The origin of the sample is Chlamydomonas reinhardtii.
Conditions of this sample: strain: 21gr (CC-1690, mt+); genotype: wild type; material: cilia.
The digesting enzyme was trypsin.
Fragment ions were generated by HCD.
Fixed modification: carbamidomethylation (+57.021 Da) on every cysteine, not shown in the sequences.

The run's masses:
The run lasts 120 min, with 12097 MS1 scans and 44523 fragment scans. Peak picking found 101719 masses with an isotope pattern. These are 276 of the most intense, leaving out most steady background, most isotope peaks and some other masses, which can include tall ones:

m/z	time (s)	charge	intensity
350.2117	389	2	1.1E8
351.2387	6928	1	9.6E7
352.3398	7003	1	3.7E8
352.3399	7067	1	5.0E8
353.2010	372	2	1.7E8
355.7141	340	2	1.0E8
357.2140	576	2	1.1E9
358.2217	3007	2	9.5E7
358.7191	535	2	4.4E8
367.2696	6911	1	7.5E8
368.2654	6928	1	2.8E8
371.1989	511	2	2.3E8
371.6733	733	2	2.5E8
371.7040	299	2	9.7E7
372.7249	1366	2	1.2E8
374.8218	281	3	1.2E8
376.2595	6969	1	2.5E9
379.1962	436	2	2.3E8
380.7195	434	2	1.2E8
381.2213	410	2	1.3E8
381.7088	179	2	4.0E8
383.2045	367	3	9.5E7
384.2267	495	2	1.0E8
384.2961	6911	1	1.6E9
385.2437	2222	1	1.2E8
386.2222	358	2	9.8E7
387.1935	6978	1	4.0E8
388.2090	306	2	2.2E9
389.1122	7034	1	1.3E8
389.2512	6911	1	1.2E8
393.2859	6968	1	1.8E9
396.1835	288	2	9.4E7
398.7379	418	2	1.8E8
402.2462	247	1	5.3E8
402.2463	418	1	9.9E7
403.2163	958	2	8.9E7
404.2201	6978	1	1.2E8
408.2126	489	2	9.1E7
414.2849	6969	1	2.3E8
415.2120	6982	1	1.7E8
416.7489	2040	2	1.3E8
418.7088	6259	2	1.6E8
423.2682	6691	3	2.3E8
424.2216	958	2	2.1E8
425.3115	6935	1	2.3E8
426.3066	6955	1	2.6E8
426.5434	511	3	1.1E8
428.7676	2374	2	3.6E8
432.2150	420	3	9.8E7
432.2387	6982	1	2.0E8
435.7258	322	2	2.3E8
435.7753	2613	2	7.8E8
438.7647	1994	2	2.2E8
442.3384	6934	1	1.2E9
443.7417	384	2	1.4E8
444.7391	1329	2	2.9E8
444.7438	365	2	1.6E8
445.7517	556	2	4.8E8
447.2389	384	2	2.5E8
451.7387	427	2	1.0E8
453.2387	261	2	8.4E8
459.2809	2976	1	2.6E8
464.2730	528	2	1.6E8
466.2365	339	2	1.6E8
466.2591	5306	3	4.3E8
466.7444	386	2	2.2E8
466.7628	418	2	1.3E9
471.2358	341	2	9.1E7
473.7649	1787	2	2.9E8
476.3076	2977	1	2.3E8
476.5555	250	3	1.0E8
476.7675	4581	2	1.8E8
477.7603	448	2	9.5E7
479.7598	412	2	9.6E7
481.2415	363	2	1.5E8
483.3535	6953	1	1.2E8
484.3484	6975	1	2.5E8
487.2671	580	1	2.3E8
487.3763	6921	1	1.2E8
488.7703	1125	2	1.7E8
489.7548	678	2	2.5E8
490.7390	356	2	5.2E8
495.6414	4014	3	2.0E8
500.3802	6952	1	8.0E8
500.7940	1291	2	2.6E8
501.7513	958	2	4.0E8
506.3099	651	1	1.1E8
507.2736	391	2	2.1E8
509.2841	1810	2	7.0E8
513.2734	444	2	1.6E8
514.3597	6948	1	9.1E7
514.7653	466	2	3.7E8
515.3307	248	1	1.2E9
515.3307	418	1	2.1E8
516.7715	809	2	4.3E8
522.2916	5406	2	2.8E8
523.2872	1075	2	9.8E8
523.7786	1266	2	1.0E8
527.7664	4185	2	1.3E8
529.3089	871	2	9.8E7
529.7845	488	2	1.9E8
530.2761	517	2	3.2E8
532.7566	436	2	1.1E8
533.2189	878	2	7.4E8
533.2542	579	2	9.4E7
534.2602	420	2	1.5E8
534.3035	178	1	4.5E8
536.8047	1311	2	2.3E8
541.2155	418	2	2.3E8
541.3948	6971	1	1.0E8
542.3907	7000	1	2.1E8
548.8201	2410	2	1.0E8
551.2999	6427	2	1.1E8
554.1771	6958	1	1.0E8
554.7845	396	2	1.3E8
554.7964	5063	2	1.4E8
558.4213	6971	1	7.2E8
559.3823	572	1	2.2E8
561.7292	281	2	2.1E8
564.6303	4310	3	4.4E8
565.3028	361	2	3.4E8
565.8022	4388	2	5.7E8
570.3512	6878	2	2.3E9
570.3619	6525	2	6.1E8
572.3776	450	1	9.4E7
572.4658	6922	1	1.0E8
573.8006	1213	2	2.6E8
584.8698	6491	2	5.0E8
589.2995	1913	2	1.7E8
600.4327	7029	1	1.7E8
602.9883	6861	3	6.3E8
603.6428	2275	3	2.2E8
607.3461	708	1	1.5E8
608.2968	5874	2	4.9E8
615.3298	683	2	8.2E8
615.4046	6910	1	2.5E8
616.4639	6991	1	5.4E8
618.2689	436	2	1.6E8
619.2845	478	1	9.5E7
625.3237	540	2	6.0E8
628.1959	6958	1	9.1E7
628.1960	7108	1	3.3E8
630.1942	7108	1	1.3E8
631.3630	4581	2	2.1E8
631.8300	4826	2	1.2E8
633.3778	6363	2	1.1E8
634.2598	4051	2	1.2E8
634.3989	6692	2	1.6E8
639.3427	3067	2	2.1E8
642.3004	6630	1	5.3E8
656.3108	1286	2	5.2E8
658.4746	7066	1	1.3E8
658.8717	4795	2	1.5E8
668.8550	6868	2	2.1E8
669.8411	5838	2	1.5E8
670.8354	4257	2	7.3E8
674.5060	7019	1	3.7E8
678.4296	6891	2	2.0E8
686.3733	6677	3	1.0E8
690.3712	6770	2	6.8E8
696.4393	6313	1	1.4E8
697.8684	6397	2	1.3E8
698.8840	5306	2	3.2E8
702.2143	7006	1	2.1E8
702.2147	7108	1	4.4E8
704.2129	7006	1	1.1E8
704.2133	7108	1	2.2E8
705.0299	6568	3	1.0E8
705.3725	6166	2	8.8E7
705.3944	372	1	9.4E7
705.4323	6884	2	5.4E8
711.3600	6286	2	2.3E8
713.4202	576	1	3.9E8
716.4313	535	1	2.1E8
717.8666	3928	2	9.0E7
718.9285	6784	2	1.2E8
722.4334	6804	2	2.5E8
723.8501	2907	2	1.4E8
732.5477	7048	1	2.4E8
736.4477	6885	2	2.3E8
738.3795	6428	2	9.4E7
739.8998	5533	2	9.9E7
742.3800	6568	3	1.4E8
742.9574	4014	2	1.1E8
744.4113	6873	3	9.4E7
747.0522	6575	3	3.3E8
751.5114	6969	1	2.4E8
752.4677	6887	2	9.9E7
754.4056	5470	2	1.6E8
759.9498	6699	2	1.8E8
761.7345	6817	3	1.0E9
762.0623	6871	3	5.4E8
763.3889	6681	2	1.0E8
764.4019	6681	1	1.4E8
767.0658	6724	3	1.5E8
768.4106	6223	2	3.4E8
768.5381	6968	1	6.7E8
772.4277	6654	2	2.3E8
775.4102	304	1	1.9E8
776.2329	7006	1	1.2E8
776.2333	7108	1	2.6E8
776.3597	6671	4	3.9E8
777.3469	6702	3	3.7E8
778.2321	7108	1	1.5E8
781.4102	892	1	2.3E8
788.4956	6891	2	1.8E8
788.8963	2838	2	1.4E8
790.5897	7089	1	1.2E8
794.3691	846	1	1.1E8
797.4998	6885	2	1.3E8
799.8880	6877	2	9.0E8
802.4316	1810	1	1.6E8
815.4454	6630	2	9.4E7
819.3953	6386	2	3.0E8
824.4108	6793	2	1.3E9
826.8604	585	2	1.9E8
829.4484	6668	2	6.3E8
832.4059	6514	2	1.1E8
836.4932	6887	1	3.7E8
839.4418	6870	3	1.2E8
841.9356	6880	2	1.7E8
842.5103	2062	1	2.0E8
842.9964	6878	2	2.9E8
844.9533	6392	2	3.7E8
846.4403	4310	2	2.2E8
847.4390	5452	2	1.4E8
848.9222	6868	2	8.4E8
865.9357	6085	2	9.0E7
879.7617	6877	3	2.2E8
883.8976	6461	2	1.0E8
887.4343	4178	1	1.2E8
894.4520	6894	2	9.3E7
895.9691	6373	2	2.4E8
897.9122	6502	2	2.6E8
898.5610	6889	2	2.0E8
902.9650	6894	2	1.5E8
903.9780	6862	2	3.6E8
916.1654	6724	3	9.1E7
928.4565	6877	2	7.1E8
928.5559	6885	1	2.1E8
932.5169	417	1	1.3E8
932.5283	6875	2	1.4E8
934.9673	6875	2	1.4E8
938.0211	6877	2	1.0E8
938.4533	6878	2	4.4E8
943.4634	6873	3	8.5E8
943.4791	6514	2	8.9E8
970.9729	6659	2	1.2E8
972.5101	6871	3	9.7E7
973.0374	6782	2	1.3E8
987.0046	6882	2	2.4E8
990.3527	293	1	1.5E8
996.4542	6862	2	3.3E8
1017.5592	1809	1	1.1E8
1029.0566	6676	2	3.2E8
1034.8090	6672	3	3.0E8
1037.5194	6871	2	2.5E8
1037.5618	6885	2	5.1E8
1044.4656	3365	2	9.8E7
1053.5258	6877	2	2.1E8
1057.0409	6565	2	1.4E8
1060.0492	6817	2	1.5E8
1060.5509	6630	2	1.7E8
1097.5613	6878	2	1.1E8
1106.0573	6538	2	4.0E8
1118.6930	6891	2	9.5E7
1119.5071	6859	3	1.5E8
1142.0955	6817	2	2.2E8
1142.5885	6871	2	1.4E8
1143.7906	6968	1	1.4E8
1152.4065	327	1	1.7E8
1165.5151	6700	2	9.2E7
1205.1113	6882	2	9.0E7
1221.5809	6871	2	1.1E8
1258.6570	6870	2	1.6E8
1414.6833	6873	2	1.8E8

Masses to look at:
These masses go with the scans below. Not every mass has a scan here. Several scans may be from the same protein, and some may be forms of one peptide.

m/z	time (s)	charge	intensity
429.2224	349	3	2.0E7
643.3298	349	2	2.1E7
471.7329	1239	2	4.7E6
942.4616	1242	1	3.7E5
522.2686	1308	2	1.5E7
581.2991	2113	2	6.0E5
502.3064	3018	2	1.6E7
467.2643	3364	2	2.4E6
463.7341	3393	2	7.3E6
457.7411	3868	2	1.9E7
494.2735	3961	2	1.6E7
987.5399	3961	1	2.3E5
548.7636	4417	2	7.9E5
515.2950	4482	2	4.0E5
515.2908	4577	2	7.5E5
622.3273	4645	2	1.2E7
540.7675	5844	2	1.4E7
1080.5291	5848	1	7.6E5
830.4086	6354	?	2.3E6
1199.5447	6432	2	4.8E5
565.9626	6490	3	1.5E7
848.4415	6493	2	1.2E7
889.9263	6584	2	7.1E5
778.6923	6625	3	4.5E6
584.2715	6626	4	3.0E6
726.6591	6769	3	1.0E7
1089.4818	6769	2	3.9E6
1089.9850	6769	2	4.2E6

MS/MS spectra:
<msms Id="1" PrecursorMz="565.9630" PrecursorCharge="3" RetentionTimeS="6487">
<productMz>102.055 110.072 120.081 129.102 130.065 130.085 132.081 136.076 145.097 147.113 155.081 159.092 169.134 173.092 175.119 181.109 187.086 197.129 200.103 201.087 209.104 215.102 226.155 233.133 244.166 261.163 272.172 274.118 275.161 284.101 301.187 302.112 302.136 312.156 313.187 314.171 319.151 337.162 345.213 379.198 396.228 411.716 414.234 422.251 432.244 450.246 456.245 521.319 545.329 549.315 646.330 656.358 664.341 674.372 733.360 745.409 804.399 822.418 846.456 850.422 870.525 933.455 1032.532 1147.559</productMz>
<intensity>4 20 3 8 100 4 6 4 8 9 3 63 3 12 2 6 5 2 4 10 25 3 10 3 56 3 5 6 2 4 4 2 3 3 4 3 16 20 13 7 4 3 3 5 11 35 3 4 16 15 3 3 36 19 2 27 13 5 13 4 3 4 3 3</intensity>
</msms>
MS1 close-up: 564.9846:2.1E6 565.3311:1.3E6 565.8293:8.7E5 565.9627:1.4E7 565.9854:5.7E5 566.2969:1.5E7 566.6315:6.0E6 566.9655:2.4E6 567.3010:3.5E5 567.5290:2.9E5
Peak assignments: y1 +K 147.113, y2 +P 244.166, y3 +T 345.213, y4 +S 432.244, y5 +L 545.329, y6 +E 674.372, y7 +A 745.409, y8 +T 846.456, y9 +W 1032.532, y10 +D 1147.559, b2 +HA 209.104, b3 +Q 337.162, b4 +L 450.246, b5 +V 549.315, b5++ 275.161, b6 +D 664.341, b7 +W 850.422, y1-H2O 129.102, y1-NH3 130.085, y2-H2O 226.155, y4-H2O 414.234, y6-H2O 656.358, b3-H2O 319.151, b6-H2O 646.330, b8-H2O 933.455, a2 181.109, a4 422.251, a5 521.319, TA-CO internal 145.097, TA-H2O internal 155.081, TA internal 173.092, AQ internal 200.103, AE internal 201.087, VD internal 215.102, DW-CO internal 274.118, DW internal 302.112, TAE internal 302.136, AQL internal 313.187, AEL internal 314.171, QLVD internal 456.245, immonium E 102.055, immonium H 110.072, immonium W 159.092
Best match: HAQLVDWTAELSTPK
ID confidence: very strong
Source protein: Dynein beta chain, flagellar outer arm (ODA4, Q39565)

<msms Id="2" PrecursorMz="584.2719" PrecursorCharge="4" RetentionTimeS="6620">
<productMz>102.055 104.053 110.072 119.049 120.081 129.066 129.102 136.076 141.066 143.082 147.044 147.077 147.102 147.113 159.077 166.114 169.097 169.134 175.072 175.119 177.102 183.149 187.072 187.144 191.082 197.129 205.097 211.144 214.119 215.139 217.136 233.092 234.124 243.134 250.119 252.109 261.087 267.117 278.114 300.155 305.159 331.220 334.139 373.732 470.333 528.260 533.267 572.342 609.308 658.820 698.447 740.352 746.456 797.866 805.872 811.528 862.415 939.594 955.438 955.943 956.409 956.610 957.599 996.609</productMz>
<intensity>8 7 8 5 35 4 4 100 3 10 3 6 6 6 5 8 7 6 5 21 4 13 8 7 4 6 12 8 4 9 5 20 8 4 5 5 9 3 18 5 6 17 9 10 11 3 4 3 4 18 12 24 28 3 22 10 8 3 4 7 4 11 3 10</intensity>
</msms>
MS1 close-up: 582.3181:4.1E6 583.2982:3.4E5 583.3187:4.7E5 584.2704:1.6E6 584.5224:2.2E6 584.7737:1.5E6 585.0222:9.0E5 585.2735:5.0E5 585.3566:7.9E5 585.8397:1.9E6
Peak assignments: y1 +R 175.119, y2 +R 331.220, y2++ 166.114, y4 +YD 609.308, y4++ 305.159, y8++ 533.267, y11++ +GGH 658.820, y12++ +Y 740.352, y14++ +IM 862.415, y16++ +GE 955.438, b2 +YN 278.114, b14++ 805.872, b2-NH3 261.087, a2 250.119, GE-CO internal 159.077, FG-CO internal 177.102, GE internal 187.072, FG internal 205.097, EI-CO internal 215.139, EI internal 243.134, GGH internal 252.109, GEI internal 300.155, FGE internal 334.139, immonium E 102.055, immonium M 104.053, immonium H 110.072, immonium F 120.081, immonium Y 136.076, y16++ 13C 955.943
Best match: YNFGEIMYGGHIVEDYDRR
ID confidence: very strong
Source protein: Dynein beta chain, flagellar outer arm (ODA4, Q39565)

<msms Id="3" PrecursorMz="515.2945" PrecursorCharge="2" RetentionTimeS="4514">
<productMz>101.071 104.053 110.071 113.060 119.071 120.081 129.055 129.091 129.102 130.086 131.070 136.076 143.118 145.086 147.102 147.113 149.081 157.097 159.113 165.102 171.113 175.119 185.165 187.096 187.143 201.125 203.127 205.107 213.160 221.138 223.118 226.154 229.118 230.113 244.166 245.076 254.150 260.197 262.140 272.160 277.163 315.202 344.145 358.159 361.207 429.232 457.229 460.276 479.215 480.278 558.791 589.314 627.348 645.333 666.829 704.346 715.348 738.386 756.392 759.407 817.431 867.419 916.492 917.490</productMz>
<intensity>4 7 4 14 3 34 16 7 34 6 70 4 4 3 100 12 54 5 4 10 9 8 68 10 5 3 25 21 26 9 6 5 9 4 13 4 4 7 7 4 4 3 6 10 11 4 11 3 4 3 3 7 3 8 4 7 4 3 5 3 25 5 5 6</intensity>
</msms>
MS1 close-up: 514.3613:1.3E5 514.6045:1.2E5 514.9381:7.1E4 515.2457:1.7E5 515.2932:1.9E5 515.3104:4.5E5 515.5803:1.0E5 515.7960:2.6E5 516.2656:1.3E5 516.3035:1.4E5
Peak assignments: y1 +K 147.113, y2 +D 262.140, y3 +V 361.207, y4 +V 460.276, y5 +E 589.314, y6 +D 704.346, y7 +L 817.431, y8 +V 916.492, b2 +LV 213.160, y1-H2O 129.102, y1-NH3 130.086, a2 185.165, DEV internal 344.145, LDE internal 358.159, VLDE internal 457.229, y8 13C 917.490
Best match: LVLDEVVDK
ID confidence: very strong
Source protein: Dynein beta chain, flagellar outer arm (ODA4, Q39565)

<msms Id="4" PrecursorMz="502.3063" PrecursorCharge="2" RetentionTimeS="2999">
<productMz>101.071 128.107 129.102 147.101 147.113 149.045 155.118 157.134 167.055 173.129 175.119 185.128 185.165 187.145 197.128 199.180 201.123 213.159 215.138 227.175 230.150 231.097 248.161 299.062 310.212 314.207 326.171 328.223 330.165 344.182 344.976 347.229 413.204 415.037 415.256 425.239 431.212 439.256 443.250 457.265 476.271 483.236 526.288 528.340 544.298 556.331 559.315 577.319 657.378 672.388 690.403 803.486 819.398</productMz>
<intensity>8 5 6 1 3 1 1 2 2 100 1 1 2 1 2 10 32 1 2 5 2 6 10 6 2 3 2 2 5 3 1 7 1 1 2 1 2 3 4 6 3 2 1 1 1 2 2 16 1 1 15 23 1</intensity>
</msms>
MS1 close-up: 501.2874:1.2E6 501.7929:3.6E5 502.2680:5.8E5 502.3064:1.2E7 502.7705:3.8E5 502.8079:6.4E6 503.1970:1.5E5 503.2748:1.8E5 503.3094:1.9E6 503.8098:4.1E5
Peak assignments: y1 +K 147.113, y2 +T 248.161, y3 +V 347.229, y4 +E 476.271, y5 +T 577.319, y6 +I 690.403, y7 +I 803.486, b2 +TV 201.123, b3 +I 314.207, b5 +IT 528.340, b6 +E 657.378, y1-H2O 129.102, y2-H2O 230.150, y6-H2O 672.388, a2 173.129, VI-CO internal 185.165, IT-CO internal 187.145, IT-H2O internal 197.128, II-CO internal 199.180, VI internal 213.159, IT internal 215.138, II internal 227.175, TE internal 231.097, IIT-H2O internal 310.212, ITE-H2O internal 326.171, IIT internal 328.223, TEV internal 330.165, ITE internal 344.182, TEVT internal 431.212, ITEV internal 443.250, IITE internal 457.265
Best match: TVIITEVTK
ID confidence: very strong
Source protein: Dynein beta chain, flagellar outer arm (ODA4, Q39565)

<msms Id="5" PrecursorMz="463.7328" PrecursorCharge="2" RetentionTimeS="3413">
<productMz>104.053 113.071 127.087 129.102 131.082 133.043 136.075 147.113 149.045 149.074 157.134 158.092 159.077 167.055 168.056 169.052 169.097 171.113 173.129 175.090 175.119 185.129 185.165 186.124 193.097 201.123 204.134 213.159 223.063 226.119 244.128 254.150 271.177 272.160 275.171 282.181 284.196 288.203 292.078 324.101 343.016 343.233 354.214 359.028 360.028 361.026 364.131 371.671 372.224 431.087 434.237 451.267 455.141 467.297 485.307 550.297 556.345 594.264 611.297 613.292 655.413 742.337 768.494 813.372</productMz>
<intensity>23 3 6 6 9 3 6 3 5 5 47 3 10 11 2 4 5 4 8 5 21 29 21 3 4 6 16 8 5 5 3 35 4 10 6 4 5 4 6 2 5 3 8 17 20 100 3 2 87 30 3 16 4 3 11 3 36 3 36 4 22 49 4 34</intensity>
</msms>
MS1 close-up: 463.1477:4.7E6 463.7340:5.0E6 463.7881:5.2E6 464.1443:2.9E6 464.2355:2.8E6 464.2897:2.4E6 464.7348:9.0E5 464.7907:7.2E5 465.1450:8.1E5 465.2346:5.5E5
Peak assignments: y1 +R 175.119, y2 +L 288.203, y3 +Y 451.267, y4 +C 611.297, y5 +M 742.337, y5++ 371.671, y6 +A 813.372, b2 +LA 185.129, y1-NH3 158.092, y2-NH3 271.177, y3-NH3 434.237, y4-NH3 594.264, a2 157.134, MCY internal 455.141, immonium M 104.053, immonium C(cam) 133.043, immonium Y 136.075
Best match: LAMCYLR
ID confidence: very strong
Source protein: Dynein beta chain, flagellar outer arm (ODA4, Q39565)

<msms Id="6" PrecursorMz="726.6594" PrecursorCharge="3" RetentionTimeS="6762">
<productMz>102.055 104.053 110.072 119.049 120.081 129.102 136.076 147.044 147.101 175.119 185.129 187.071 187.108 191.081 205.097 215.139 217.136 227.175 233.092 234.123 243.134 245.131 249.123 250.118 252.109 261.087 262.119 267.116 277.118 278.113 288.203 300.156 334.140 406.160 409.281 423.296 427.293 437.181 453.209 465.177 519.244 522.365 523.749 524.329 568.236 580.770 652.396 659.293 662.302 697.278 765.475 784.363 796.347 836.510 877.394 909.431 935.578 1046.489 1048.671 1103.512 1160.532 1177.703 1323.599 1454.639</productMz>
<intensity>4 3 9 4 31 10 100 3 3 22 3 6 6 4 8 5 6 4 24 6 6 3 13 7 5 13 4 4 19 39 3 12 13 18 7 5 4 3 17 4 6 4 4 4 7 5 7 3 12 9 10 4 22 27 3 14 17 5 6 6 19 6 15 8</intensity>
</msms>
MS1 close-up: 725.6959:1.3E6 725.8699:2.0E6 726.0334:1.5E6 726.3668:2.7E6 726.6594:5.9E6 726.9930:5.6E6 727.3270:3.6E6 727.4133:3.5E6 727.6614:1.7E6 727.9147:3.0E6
Relative to scan 2, the neutral mass is about 156.10 Da lighter. The peaks in common include that scan's b2 and y1. Shifted by that mass, divided by the ion's charge: scan 2's y4 to 453.209 (y3 here), y11++ to 580.770 (y10++ here), y12++ to 662.302 (y11++ here), y14++ to 784.363 (y13++ here), y16++ to 877.394 (y15++ here).
Peak assignments: y1 +R 175.119, y3 +YD 453.209, y4 +D 568.236, y5 +E 697.278, y6 +V 796.347, y7 +I 909.431, y8 +H 1046.489, y8++ 523.749, y9 +G 1103.512, y10 +G 1160.532, y10++ 580.770, y11 +Y 1323.599, y11++ 662.302, y12 +M 1454.639, y13++ +I 784.363, y15++ +GE 877.394, b2 +YN 278.113, b2-NH3 261.087, b4-NH3 465.177, a2 250.118, GE internal 187.071, FG internal 205.097, EI-CO internal 215.139, IM-CO internal 217.136, NF-CO internal 234.123, EI internal 243.134, IM internal 245.131, GGH internal 252.109, NF internal 262.119, GEI internal 300.156, FGE internal 334.140, immonium E 102.055, immonium M 104.053, immonium H 110.072, immonium F 120.081, immonium Y 136.076
Best match: YNFGEIMYGGHIVEDYDR
ID confidence: very strong
Source protein: Dynein beta chain, flagellar outer arm (ODA4, Q39565)
Looks chimeric with: FEELVALQHVLR (2+, m/z 727.41): b2 277.118, y2 288.203, b3 406.160, b4 519.244, y4 524.329, y6 765.475, y7 836.510, y8 935.578, y10 1177.703

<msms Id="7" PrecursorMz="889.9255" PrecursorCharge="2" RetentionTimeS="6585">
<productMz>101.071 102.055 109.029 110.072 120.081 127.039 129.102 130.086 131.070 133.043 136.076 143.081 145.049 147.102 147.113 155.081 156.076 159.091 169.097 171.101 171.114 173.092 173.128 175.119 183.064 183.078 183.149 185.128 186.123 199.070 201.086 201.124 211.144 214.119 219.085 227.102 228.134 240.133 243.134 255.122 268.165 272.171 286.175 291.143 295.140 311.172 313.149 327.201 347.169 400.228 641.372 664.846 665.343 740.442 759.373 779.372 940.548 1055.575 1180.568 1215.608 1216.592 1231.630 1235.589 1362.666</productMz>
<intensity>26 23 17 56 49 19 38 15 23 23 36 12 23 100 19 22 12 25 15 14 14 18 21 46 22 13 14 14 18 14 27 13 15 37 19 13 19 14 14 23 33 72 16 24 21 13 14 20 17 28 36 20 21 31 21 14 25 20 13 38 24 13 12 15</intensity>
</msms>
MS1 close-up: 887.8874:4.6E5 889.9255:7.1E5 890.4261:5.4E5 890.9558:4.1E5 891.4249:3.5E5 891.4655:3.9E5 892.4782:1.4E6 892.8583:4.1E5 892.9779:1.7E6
Peak assignments: y1 +R 175.119, y2 +P 272.171, y3 +Q 400.228, y5 +QL 641.372, y6 +V 740.442, y8 +SL 940.548, y9 +N[Deamidated] 1055.575, y10 +C 1215.608, y11 +F 1362.666, b2 +EA 201.086, b2-H2O 183.078, a1 102.055, a2 173.092, immonium Q 101.071, immonium F 120.081, immonium C(cam) 133.043
Best match: EAESFCN[Deamidated]SLVQLQPR
ID confidence: very strong
Source protein: Dynein beta chain, flagellar outer arm (ODA4, Q39565)

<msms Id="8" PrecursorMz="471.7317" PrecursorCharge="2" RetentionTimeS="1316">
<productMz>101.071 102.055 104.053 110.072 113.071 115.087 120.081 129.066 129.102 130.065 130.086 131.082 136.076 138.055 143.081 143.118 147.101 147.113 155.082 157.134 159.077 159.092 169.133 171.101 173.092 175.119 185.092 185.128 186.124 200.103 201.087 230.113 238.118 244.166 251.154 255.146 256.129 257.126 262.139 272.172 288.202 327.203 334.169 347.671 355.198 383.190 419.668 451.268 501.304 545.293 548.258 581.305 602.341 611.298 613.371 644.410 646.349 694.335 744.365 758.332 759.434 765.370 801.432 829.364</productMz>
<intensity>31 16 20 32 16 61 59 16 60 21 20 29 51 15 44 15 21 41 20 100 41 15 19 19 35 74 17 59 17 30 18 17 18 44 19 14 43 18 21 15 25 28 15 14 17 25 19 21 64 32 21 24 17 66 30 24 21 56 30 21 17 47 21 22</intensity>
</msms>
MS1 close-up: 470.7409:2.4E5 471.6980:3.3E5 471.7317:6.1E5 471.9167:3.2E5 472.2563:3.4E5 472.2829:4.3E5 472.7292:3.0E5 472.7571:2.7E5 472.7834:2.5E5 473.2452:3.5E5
Compared with scan 5, this peptide measures about 16.00 Da heavier. The peaks in common include that scan's b2, y1, y2, y3 and y4. Moved by the same mass: that scan's y5 to 758.332, y6 to 829.364.
Peak assignments: y1 +R 175.119, y2 +L 288.202, y3 +Y 451.268, y4 +C 611.298, y5 +M[Oxidation] 758.332, y6 +A 829.364, b2 +LA 185.128, y5-CH4SO 694.335, y6-CH4SO 765.370, a2 157.134, immonium M 104.053, immonium Y 136.076
Best match: LAM[Oxidation]CYLR
ID confidence: very strong
Source protein: Dynein beta chain, flagellar outer arm (ODA4, Q39565)

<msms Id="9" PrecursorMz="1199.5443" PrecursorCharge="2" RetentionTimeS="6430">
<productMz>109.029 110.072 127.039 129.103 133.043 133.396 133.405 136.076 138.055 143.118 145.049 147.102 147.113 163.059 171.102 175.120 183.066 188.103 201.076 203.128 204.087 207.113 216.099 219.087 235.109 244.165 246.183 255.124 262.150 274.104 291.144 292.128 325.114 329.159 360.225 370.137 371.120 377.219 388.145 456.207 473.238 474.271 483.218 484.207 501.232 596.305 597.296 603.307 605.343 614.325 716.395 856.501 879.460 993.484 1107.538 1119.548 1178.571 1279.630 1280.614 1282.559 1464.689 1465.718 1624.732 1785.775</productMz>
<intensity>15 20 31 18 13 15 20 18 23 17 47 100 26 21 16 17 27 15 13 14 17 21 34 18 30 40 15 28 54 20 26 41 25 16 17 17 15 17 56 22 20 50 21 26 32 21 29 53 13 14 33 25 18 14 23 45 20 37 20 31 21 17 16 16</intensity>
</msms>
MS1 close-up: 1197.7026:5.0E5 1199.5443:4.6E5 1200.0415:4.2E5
Peak assignments: y1 +K 147.113, y2 +V 246.183, y3 +N 360.225, y4 +N 474.271, y5 +E 603.307, y6 +L 716.395, y7 +Y 879.460, y8 +N 993.484, y9 +N 1107.538, y10 +A 1178.571, y11 +T 1279.630, y13 +GQ 1464.689, y14 +C 1624.732, b2 +NT 216.099, b4 +GD 388.145, b5 +L 501.232, b6 +L 614.325, y1-H2O 129.103, b4-H2O 370.137, b4-NH3 371.120, b5-H2O 483.218, b5-NH3 484.207, b6-H2O 596.305, b6-NH3 597.296, a2 188.103, a5 473.238, TGD internal 274.104, immonium C(cam) 133.043, immonium Y 136.076
Best match: NTGDLLCCGQTANNYLENNVK
ID confidence: very strong
Source protein: Dynein beta chain, flagellar outer arm (ODA4, Q39565)

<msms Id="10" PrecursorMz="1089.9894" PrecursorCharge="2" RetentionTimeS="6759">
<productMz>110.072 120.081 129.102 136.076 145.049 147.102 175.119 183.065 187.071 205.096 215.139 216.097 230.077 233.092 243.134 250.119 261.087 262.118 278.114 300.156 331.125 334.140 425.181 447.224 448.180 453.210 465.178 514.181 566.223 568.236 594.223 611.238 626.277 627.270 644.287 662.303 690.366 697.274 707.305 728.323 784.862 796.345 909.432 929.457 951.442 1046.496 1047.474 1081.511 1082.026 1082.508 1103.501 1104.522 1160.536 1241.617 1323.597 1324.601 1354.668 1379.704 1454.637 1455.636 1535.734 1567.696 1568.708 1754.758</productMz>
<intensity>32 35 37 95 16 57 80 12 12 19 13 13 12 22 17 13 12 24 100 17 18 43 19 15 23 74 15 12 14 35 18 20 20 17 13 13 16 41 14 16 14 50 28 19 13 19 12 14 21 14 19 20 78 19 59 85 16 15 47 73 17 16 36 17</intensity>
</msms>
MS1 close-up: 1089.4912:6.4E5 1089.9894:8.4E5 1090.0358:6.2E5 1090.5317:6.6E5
Peak assignments: y1 +R 175.119, y3 +YD 453.210, y4 +D 568.236, y5 +E 697.274, y6 +V 796.345, y7 +I 909.432, y8 +H 1046.496, y10 +GG 1160.536, y11 +Y 1323.597, y11++ 662.303, y12 +M 1454.637, b2 +YN 278.114, b3 +F 425.181, b2-NH3 261.087, b4-NH3 465.178, b5-NH3 594.223, b6-NH3 707.305, a2 250.119, GE internal 187.071, FG internal 205.096, EI-CO internal 215.139, EI internal 243.134, NF internal 262.118, GEI internal 300.156, FGE internal 334.140, FGEI internal 447.224, NFGE internal 448.180, immonium H 110.072, immonium F 120.081, immonium Y 136.076, y11 13C 1324.601, y12 13C 1455.636
Best match: YNFGEIMYGGHIVEDYDR via the M+1 peak
ID confidence: very strong
Source protein: Dynein beta chain, flagellar outer arm (ODA4, Q39565)

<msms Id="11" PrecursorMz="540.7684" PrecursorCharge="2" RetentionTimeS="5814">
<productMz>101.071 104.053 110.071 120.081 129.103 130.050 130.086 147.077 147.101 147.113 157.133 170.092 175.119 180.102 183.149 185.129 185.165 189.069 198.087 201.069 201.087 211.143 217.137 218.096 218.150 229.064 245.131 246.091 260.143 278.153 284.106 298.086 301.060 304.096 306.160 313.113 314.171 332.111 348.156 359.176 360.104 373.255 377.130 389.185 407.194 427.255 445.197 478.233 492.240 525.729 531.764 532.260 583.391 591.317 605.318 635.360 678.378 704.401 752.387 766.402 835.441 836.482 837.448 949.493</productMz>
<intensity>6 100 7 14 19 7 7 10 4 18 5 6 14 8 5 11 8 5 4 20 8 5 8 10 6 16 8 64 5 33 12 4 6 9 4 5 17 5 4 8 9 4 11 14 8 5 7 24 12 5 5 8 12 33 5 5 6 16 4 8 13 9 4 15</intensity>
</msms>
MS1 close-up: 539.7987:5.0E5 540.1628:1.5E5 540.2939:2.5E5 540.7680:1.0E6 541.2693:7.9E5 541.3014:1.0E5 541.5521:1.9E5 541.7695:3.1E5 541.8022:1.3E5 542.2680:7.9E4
Peak assignments: y1 +K 147.113, y2 +M 278.153, y3 +E 407.194, y4 +A 478.233, y5 +L 591.317, y6 +L 704.401, y7 +M 835.441, y8 +N 949.493, b2 +MN 246.091, b3 +M 377.130, y1-H2O 129.103, y1-NH3 130.086, y2-H2O 260.143, y3-H2O 389.185, b2-NH3 229.064, b3-NH3 360.104, a2 218.096, parent-H2O++ 531.764, LA-CO internal 157.133, LA internal 185.129, AE internal 201.087, ML-CO internal 217.137, ML internal 245.131, LAE internal 314.171, NML internal 359.176, LLAE internal 427.255, immonium M 104.053
Best match: MNMLLAEMK
ID confidence: very strong
Source protein: Dynein beta chain, flagellar outer arm (ODA4, Q39565)

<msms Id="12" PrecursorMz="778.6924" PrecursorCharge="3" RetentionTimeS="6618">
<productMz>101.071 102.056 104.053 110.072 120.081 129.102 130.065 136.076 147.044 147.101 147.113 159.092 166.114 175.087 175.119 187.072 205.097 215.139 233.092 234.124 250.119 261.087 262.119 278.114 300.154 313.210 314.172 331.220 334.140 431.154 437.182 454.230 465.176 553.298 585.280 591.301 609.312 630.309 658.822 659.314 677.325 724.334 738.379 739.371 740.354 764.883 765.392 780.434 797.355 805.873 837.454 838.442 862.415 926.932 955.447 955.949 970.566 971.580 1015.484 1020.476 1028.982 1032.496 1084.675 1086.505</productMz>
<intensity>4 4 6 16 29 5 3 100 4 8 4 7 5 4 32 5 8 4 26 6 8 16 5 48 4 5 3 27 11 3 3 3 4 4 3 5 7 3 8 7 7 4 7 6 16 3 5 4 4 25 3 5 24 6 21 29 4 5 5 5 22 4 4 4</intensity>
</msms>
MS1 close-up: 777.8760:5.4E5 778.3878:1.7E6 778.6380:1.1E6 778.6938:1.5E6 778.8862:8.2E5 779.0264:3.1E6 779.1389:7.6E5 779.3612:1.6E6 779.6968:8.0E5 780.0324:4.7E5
Same neutral mass as scan 2, at another charge and at about the same time. Recurring here: that scan's y1, y2, y2++, y4, y11++, y12++, y14++ and y16++.
Peak assignments: y1 +R 175.119, y2 +R 331.220, y2++ 166.114, y4 +YD 609.312, y10++ 630.309, y11++ +G 658.822, y12++ +Y 740.354, y14++ +IM 862.415, y15++ +E 926.932, y16++ +G 955.447, y17++ +F 1028.982, b2 +YN 278.114, b6 724.334, b14++ 805.873, y2-H2O 313.210, y4-H2O 591.301, y17-NH3++ 1020.476, b2-NH3 261.087, b4-NH3 465.176, b14-NH3++ 797.355, a2 250.119, GE internal 187.072, FG internal 205.097, NF-CO internal 234.124, NF internal 262.119, GEI internal 300.154, FGE internal 334.140, immonium E 102.056, immonium M 104.053, immonium H 110.072, immonium F 120.081, immonium Y 136.076, y16++ 13C 955.949
Best match: YNFGEIMYGGHIVEDYDRR
ID confidence: very strong
Source protein: Dynein beta chain, flagellar outer arm (ODA4, Q39565)

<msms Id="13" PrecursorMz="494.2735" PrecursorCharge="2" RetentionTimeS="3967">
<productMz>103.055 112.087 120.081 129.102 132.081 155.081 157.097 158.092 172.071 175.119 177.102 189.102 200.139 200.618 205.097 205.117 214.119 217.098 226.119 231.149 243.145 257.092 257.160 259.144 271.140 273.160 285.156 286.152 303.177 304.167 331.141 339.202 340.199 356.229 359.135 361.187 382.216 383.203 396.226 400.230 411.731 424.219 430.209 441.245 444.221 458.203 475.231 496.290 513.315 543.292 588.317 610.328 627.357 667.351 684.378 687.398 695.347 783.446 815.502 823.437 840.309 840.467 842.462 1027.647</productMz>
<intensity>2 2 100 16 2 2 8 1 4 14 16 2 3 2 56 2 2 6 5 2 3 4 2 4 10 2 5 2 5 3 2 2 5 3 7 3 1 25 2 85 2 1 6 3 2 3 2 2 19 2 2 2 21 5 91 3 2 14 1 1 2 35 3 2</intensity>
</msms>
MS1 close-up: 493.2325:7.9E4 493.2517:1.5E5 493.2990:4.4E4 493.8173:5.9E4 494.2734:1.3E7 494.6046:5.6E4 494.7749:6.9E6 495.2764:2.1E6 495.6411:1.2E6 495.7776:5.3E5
Peak assignments: y1 +R 175.119, y3 +GA 303.177, y4 +P 400.230, y5 +L 513.315, y5++ 257.160, y6 +N 627.357, y7 +G 684.378, y8 +V 783.446, y9 +G 840.467, b2 +FG 205.097, b3 +V 304.167, b4 +G 361.187, b5 +N 475.231, b6 +L 588.317, y1-NH3 158.092, y4-H2O 382.216, y4-NH3 383.203, y5-NH3 496.290, y6-NH3 610.328, y9-NH3 823.437, b3-H2O 286.152, b5-NH3 458.203, b7-H2O 667.351, a2 177.102, GV-CO internal 129.102, PG internal 155.081, GV internal 157.097, GN internal 172.071, GVG internal 214.119, PGA internal 226.119, VGN internal 271.140, GNL internal 285.156, LPGA internal 339.202, immonium R-NH3 112.087, immonium F 120.081
Best match: FGVGNLPGAR
ID confidence: very strong
Source protein: Dynein beta chain, flagellar outer arm (ODA4, Q39565)

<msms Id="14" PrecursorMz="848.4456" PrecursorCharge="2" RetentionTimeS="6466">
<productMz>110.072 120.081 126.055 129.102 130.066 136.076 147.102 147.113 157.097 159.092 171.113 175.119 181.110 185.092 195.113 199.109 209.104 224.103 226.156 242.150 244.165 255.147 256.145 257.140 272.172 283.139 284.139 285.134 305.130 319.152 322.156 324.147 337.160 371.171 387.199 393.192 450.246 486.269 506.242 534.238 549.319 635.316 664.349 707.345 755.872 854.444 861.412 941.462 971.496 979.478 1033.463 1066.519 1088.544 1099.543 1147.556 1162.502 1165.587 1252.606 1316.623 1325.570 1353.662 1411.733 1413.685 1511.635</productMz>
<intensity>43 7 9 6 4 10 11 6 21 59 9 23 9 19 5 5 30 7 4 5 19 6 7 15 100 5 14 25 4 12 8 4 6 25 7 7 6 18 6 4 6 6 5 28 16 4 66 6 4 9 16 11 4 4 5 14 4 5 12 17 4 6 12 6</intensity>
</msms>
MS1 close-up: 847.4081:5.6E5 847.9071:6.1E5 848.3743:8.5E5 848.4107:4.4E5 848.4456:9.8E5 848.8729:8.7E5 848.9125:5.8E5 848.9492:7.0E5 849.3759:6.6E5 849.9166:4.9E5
The same neutral mass as scan 1, at another charge and at about the same time. Recurring here: scan 1's b2, b3, b4, b5, b6, y1, y2 and y10.
Peak assignments: y1 +K 147.113, y2 +P 244.165, y10 1147.556, b2 +HA 209.104, b3 +Q 337.160, b4 +L 450.246, b5 +V 549.319, b6 +D 664.349, y1-H2O 129.102, y2-H2O 226.156, b3-H2O 319.152, a2 181.110, immonium H 110.072, immonium W 159.092
Best match: HAQLVDWTAELSTPK
ID confidence: strong
Source protein: Dynein beta chain, flagellar outer arm (ODA4, Q39565)

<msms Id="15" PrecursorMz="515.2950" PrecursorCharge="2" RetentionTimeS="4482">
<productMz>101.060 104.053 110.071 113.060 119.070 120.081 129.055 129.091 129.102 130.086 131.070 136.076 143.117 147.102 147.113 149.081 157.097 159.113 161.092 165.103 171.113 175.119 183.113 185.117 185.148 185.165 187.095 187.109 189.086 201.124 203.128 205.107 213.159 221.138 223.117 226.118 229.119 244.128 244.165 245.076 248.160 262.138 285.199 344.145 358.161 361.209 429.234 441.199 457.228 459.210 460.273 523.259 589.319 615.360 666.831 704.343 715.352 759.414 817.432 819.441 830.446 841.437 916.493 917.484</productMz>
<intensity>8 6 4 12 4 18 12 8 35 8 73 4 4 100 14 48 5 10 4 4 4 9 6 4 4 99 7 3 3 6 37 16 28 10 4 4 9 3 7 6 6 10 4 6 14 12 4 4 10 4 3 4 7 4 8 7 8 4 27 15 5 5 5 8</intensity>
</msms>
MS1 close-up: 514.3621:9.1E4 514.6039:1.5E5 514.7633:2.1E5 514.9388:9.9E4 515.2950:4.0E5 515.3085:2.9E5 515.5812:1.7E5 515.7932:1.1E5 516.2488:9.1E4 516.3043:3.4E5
The same precursor as scan 3. The peaks in common include that scan's y1, y2, y3, y4, y5, y6, y7 and y8.
Peak assignments: y1 +K 147.113, y2 +D 262.138, y3 +V 361.209, y4 +V 460.273, y5 +E 589.319, y6 +D 704.343, y7 +L 817.432, y8 +V 916.493, b2 +LV 213.159, y1-H2O 129.102, y1-NH3 130.086, y2-H2O 244.128, a2 185.165, DEV internal 344.145, LDE internal 358.161, VLDE internal 457.228
Best match: LVLDEVVDK
ID confidence: very strong
Source protein: Dynein beta chain, flagellar outer arm (ODA4, Q39565)

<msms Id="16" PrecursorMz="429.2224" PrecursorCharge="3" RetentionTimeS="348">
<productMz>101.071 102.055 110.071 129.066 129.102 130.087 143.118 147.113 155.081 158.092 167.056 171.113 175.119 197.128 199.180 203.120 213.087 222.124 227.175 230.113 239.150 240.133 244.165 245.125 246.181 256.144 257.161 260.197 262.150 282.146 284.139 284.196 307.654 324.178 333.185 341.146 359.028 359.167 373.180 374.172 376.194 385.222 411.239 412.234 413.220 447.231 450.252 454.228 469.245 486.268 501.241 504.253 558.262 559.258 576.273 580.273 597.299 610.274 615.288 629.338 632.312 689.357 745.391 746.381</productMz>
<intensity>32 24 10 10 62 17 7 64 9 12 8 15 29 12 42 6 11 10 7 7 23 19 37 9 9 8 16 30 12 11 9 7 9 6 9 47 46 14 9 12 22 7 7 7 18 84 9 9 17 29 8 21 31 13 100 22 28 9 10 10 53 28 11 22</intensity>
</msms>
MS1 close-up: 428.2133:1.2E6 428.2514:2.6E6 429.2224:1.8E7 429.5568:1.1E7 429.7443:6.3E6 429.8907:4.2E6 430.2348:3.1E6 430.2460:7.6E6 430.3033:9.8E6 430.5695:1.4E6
Peak assignments: y1 +R 175.119, y2 +S 262.150, y3 +N 376.194, y4 +A 447.231, y5 +E 576.273, y6 +I 689.357, b2 +KQ 257.161, b4 +PD 469.245, b5 +Q 597.299, y1-NH3 158.092, y2-NH3 245.125, y3-NH3 359.167, y5-H2O 558.262, b2-H2O 239.150, b2-NH3 240.133, b5-NH3 580.273, QPD internal 341.146, PDQI internal 454.228, immonium Q 101.071, immonium E 102.055
Best match: KQPDQIEANSR
ID confidence: very strong
Source protein: Dynein beta chain, flagellar outer arm (ODA4, Q39565)

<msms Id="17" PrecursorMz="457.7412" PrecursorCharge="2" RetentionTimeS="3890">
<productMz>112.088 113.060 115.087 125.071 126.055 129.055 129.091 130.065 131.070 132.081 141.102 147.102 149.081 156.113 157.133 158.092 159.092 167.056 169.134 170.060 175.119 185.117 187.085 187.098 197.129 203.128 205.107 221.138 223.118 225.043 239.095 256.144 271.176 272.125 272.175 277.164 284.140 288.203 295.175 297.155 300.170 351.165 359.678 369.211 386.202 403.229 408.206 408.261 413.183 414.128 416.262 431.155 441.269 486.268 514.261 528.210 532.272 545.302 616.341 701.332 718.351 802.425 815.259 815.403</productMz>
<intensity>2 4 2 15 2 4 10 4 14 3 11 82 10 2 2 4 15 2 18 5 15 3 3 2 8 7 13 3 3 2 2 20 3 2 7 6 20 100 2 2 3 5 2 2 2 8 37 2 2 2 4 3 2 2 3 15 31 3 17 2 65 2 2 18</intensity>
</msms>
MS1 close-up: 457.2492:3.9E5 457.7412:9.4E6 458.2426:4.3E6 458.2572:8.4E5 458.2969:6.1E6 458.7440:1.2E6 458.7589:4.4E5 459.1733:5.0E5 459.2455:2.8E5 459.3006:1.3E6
Peak assignments: y1 +R 175.119, y2 +L 288.203, y3 +D 403.229, y4 +E 532.272, y5 +W 718.351, y5++ 359.678, y6 +P 815.403, y6++ 408.206, b2 +VP 197.129, y1-NH3 158.092, y2-NH3 271.176, y3-NH3 386.202, y4-H2O 514.261, y5-NH3 701.332, y5-NH3++ 351.165, a2 169.134, PW-CO internal 256.144, PW internal 284.140, PWE internal 413.183, WED internal 431.155, PWED internal 528.210, immonium R-NH3 112.088, immonium W 159.092
Best match: VPWEDLR
ID confidence: very strong
Source protein: Dynein beta chain, flagellar outer arm (ODA4, Q39565)

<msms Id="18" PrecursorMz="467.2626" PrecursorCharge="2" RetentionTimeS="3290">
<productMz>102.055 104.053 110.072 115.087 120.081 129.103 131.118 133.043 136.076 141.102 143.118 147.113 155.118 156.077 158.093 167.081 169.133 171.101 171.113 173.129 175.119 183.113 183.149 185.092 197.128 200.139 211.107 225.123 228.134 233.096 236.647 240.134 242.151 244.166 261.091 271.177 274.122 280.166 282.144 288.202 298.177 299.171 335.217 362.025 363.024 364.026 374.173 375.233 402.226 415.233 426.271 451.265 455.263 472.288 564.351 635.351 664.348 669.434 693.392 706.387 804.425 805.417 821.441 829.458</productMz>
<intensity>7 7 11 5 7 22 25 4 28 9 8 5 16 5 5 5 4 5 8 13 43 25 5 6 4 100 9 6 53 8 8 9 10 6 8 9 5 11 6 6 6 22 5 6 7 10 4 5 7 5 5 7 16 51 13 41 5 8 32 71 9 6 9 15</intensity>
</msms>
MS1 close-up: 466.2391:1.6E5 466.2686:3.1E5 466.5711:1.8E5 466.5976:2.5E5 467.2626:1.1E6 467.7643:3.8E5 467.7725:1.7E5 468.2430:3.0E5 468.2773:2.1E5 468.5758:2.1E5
Peak assignments: y1 +R 175.119, y2 +L 288.202, y3 +S 375.233, y4 +P 472.288, y4++ 236.647, y5 +Y 635.351, y6 +A 706.387, b2 +NL 228.134, b3 +A 299.171, y1-NH3 158.093, y4-NH3 455.263, b2-NH3 211.107, b3-NH3 282.144, a2 200.139, a3 271.177, PS-H2O internal 167.081, PS internal 185.092, PSL-H2O internal 280.166, PSL internal 298.177, immonium Y 136.076
Best match: NLAYPSLR
ID confidence: very strong
Source protein: Dynein beta chain, flagellar outer arm (ODA4, Q39565)

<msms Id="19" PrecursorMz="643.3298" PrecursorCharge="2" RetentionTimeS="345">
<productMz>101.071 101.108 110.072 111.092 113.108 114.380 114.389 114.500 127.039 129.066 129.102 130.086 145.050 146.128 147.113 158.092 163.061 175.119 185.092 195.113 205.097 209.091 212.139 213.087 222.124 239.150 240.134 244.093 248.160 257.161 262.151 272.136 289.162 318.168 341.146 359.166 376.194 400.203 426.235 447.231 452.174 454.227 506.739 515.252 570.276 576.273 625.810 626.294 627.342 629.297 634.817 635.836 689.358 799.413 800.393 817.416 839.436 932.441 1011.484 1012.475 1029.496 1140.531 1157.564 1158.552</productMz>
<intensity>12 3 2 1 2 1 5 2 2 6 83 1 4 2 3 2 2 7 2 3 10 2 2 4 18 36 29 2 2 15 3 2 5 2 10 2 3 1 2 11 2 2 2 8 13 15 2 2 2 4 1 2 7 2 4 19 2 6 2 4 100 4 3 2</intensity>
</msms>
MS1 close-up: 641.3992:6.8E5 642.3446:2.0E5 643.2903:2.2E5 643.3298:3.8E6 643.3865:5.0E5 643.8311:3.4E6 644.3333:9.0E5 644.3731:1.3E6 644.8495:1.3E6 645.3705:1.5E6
The same neutral mass as scan 16, in a different charge state and at about the same time. Recurring here: scan 16's b2, y1, y2, y3, y4, y5 and y6.
Peak assignments: y1 +R 175.119, y2 +S 262.151, y3 +N 376.194, y4 +A 447.231, y5 +E 576.273, y6 +I 689.358, y7 +Q 817.416, y8 +D 932.441, y9 +P 1029.496, y9++ 515.252, y10 +Q 1157.564, b2 +KQ 257.161, y1-NH3 158.092, y3-NH3 359.166, y7-H2O 799.413, y7-NH3 800.393, y7-H2O++ 400.203, y9-H2O 1011.484, y9-NH3 1012.475, y9-NH3++ 506.739, y10-NH3 1140.531, y10-H2O++ 570.276, b2-H2O 239.150, b2-NH3 240.134, a1 101.108, parent-NH3++ 634.817, PD-CO internal 185.092, PD internal 213.087, DQ internal 244.093, QPD internal 341.146, PDQI internal 454.227, immonium Q 101.071
Best match: KQPDQIEANSR
ID confidence: very strong
Source protein: Dynein beta chain, flagellar outer arm (ODA4, Q39565)

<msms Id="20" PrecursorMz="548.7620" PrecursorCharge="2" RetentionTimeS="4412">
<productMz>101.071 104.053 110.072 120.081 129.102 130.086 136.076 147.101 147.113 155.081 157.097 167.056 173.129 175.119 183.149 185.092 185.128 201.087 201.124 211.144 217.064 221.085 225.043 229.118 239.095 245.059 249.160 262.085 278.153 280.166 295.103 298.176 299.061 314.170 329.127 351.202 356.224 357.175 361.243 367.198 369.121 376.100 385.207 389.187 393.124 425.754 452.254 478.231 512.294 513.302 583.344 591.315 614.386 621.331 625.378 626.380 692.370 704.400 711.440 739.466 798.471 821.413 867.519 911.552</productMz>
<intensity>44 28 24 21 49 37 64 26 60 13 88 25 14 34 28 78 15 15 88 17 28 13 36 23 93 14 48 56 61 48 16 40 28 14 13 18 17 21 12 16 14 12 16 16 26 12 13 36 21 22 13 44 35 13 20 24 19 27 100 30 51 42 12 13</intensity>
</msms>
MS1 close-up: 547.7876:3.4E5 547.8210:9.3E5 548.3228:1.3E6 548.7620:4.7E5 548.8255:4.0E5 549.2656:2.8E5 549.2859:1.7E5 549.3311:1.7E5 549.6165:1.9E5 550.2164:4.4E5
Compared with scan 11, the neutral mass is about 15.99 Da heavier. Shared peaks include scan 11's y1, y2, y4, y5 and y6. Moved by the same mass: scan 11's b2 to 262.085, b3 to 393.124.
Peak assignments: y1 +K 147.113, y2 +M 278.153, y4 +AE 478.231, y5 +L 591.315, y6 +L 704.400, b2 +M[Oxidation]N 262.085, b3 +M 393.124, y1-H2O 129.102, y1-NH3 130.086, y3-H2O 389.187, b2-NH3 245.059, b3-CH4SO 329.127, b3-NH3 376.100, LAE internal 314.170, immonium M 104.053
Best match: M[Oxidation]NMLLAEMK
ID confidence: strong
Source protein: Dynein beta chain, flagellar outer arm (ODA4, Q39565)

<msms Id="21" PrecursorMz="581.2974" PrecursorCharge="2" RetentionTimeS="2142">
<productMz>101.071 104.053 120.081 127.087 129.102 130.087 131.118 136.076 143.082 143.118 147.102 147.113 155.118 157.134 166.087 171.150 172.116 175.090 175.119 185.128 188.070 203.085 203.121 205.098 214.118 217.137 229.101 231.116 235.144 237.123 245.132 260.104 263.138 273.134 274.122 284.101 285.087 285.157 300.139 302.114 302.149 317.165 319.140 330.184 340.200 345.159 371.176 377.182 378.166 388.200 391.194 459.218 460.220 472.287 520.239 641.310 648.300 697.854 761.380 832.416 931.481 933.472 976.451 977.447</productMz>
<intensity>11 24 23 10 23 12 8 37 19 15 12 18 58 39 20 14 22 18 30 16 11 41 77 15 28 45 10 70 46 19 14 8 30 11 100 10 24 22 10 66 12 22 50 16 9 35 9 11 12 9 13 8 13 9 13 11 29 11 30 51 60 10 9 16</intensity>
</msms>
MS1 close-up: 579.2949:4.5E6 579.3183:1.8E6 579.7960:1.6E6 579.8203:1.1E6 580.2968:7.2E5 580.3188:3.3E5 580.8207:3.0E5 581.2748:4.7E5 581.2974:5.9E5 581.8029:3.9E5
Peak assignments: y1 +R 175.119, y3 +SE 391.194, y4 +E 520.239, y5 +Q 648.300, y6 +I 761.380, y7 +A 832.416, y8 +V 931.481, b2 +VM 231.116, b3 +V 330.184, a2 203.121, immonium Q 101.071, immonium M 104.053
Best match: VMVAIQESER
ID confidence: strong
Source protein: Dynein beta chain, flagellar outer arm (ODA4, Q39565)

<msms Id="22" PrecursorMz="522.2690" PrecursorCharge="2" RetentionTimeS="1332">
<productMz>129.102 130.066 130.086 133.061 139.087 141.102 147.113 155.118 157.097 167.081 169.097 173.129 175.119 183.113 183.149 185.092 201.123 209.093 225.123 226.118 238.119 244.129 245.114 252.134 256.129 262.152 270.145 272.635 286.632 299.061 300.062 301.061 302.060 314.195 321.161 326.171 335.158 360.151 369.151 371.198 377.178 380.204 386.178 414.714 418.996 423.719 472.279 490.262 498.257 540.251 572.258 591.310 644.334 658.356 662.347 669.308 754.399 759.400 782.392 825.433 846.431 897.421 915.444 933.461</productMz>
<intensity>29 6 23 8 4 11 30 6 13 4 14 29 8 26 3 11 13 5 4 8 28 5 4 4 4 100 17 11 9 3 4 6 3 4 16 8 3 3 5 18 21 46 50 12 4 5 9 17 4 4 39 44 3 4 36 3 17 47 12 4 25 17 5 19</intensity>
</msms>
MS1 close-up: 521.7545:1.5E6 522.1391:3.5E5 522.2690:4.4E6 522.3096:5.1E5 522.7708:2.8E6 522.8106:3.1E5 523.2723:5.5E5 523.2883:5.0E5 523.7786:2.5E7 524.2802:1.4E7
Peak assignments: y1 +K 147.113, y4 +PLD 472.279, y5 +W 658.356, b3 +RND 386.178, b4 +W 572.258, b4++ 286.632, b5 +P 669.308, b5++ 335.158, b6 +L 782.392, b7 +D 897.421, y1-H2O 129.102, y1-NH3 130.086, y2-H2O 244.129, y2-NH3 245.114, b3-NH3 369.151, a6 754.399, PLD internal 326.171
Best match: RNDWPLDK
ID confidence: strong
Source protein: Dynein beta chain, flagellar outer arm (ODA4, Q39565)

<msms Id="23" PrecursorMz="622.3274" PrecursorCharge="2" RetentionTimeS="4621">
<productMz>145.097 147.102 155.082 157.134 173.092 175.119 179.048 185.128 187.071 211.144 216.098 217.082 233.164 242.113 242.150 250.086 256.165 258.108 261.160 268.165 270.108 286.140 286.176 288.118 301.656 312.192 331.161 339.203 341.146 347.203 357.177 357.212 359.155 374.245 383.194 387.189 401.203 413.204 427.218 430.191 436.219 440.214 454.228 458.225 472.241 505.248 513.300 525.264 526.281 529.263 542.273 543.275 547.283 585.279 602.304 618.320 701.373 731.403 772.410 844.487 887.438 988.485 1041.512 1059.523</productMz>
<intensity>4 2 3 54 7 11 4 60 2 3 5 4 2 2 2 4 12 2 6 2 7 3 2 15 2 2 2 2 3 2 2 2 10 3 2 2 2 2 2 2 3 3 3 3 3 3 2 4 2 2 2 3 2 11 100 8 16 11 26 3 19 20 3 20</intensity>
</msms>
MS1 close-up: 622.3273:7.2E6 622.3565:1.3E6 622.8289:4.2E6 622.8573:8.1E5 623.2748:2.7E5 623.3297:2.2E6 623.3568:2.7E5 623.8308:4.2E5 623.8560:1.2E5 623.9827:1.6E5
Peak assignments: y1 +R 175.119, y4 +GSW 505.248, y5 +P 602.304, y6 +V 701.373, y7 +A 772.410, y8 +D 887.438, y9 +T 988.485, y10 +A 1059.523, b2 +AL 185.128, b3 +A 256.165, b4 +T 357.212, b5 +D 472.241, b6 +A 543.275, y5-NH3 585.279, y10-H2O 1041.512, b4-H2O 339.203, b5-H2O 454.228, b6-H2O 525.264, a2 157.134, AT-CO internal 145.097, PG internal 155.082, AT internal 173.092, DA internal 187.071, TD internal 217.082, PGS internal 242.113, AVP internal 268.165, ATD-H2O internal 270.108, DAV internal 286.140, LAT internal 286.176, ATD internal 288.118, ATDA internal 359.155, DAVP internal 383.194, TDAV internal 387.189, LATD internal 401.203
Best match: ALATDAVPGSWR
ID confidence: very strong
Source protein: Dynein beta chain, flagellar outer arm (ODA4, Q39565)

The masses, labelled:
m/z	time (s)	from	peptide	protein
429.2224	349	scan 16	KQPDQIEANSR	ODA4
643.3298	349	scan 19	KQPDQIEANSR	ODA4
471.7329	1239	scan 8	LAM[Oxidation]CYLR	ODA4
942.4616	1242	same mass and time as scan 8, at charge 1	LAM[Oxidation]CYLR	ODA4
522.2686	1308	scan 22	RNDWPLDK	ODA4
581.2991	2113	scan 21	VMVAIQESER	ODA4
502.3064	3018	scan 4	TVIITEVTK	ODA4
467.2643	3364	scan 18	NLAYPSLR	ODA4
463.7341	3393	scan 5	LAMCYLR	ODA4
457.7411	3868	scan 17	VPWEDLR	ODA4
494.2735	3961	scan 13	FGVGNLPGAR	ODA4
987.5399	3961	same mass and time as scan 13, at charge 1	FGVGNLPGAR	ODA4
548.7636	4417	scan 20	M[Oxidation]NMLLAEMK	ODA4
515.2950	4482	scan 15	LVLDEVVDK	ODA4
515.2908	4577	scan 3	LVLDEVVDK	ODA4
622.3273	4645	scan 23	ALATDAVPGSWR	ODA4
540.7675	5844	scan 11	MNMLLAEMK	ODA4
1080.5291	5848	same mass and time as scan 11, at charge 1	MNMLLAEMK	ODA4
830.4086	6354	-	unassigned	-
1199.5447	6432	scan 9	NTGDLLCCGQTANNYLENNVK	ODA4
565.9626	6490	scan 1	HAQLVDWTAELSTPK	ODA4
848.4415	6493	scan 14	HAQLVDWTAELSTPK	ODA4
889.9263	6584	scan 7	EAESFCN[Deamidated]SLVQLQPR	ODA4
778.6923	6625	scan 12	YNFGEIMYGGHIVEDYDRR	ODA4
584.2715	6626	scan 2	YNFGEIMYGGHIVEDYDRR	ODA4
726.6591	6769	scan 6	YNFGEIMYGGHIVEDYDR	ODA4
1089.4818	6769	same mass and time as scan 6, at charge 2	YNFGEIMYGGHIVEDYDR	ODA4
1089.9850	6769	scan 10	YNFGEIMYGGHIVEDYDR via the M+1 peak	ODA4

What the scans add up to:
- Scans 1, 2, 3, 4, 5, 6, 7, 8, 9, 10, 11, 12, 13, 14, 15, 16, 17, 18, 19, 20, 21, 22 and 23: 16 peptides of Dynein beta chain, flagellar outer arm (ODA4, Q39565). These scans cover residues 4138-4147, 4159-4212, 4271-4285, 4301-4309, 4333-4351, 4377-4396, 4409-4423 and 4447-4474 of its 4568 residues.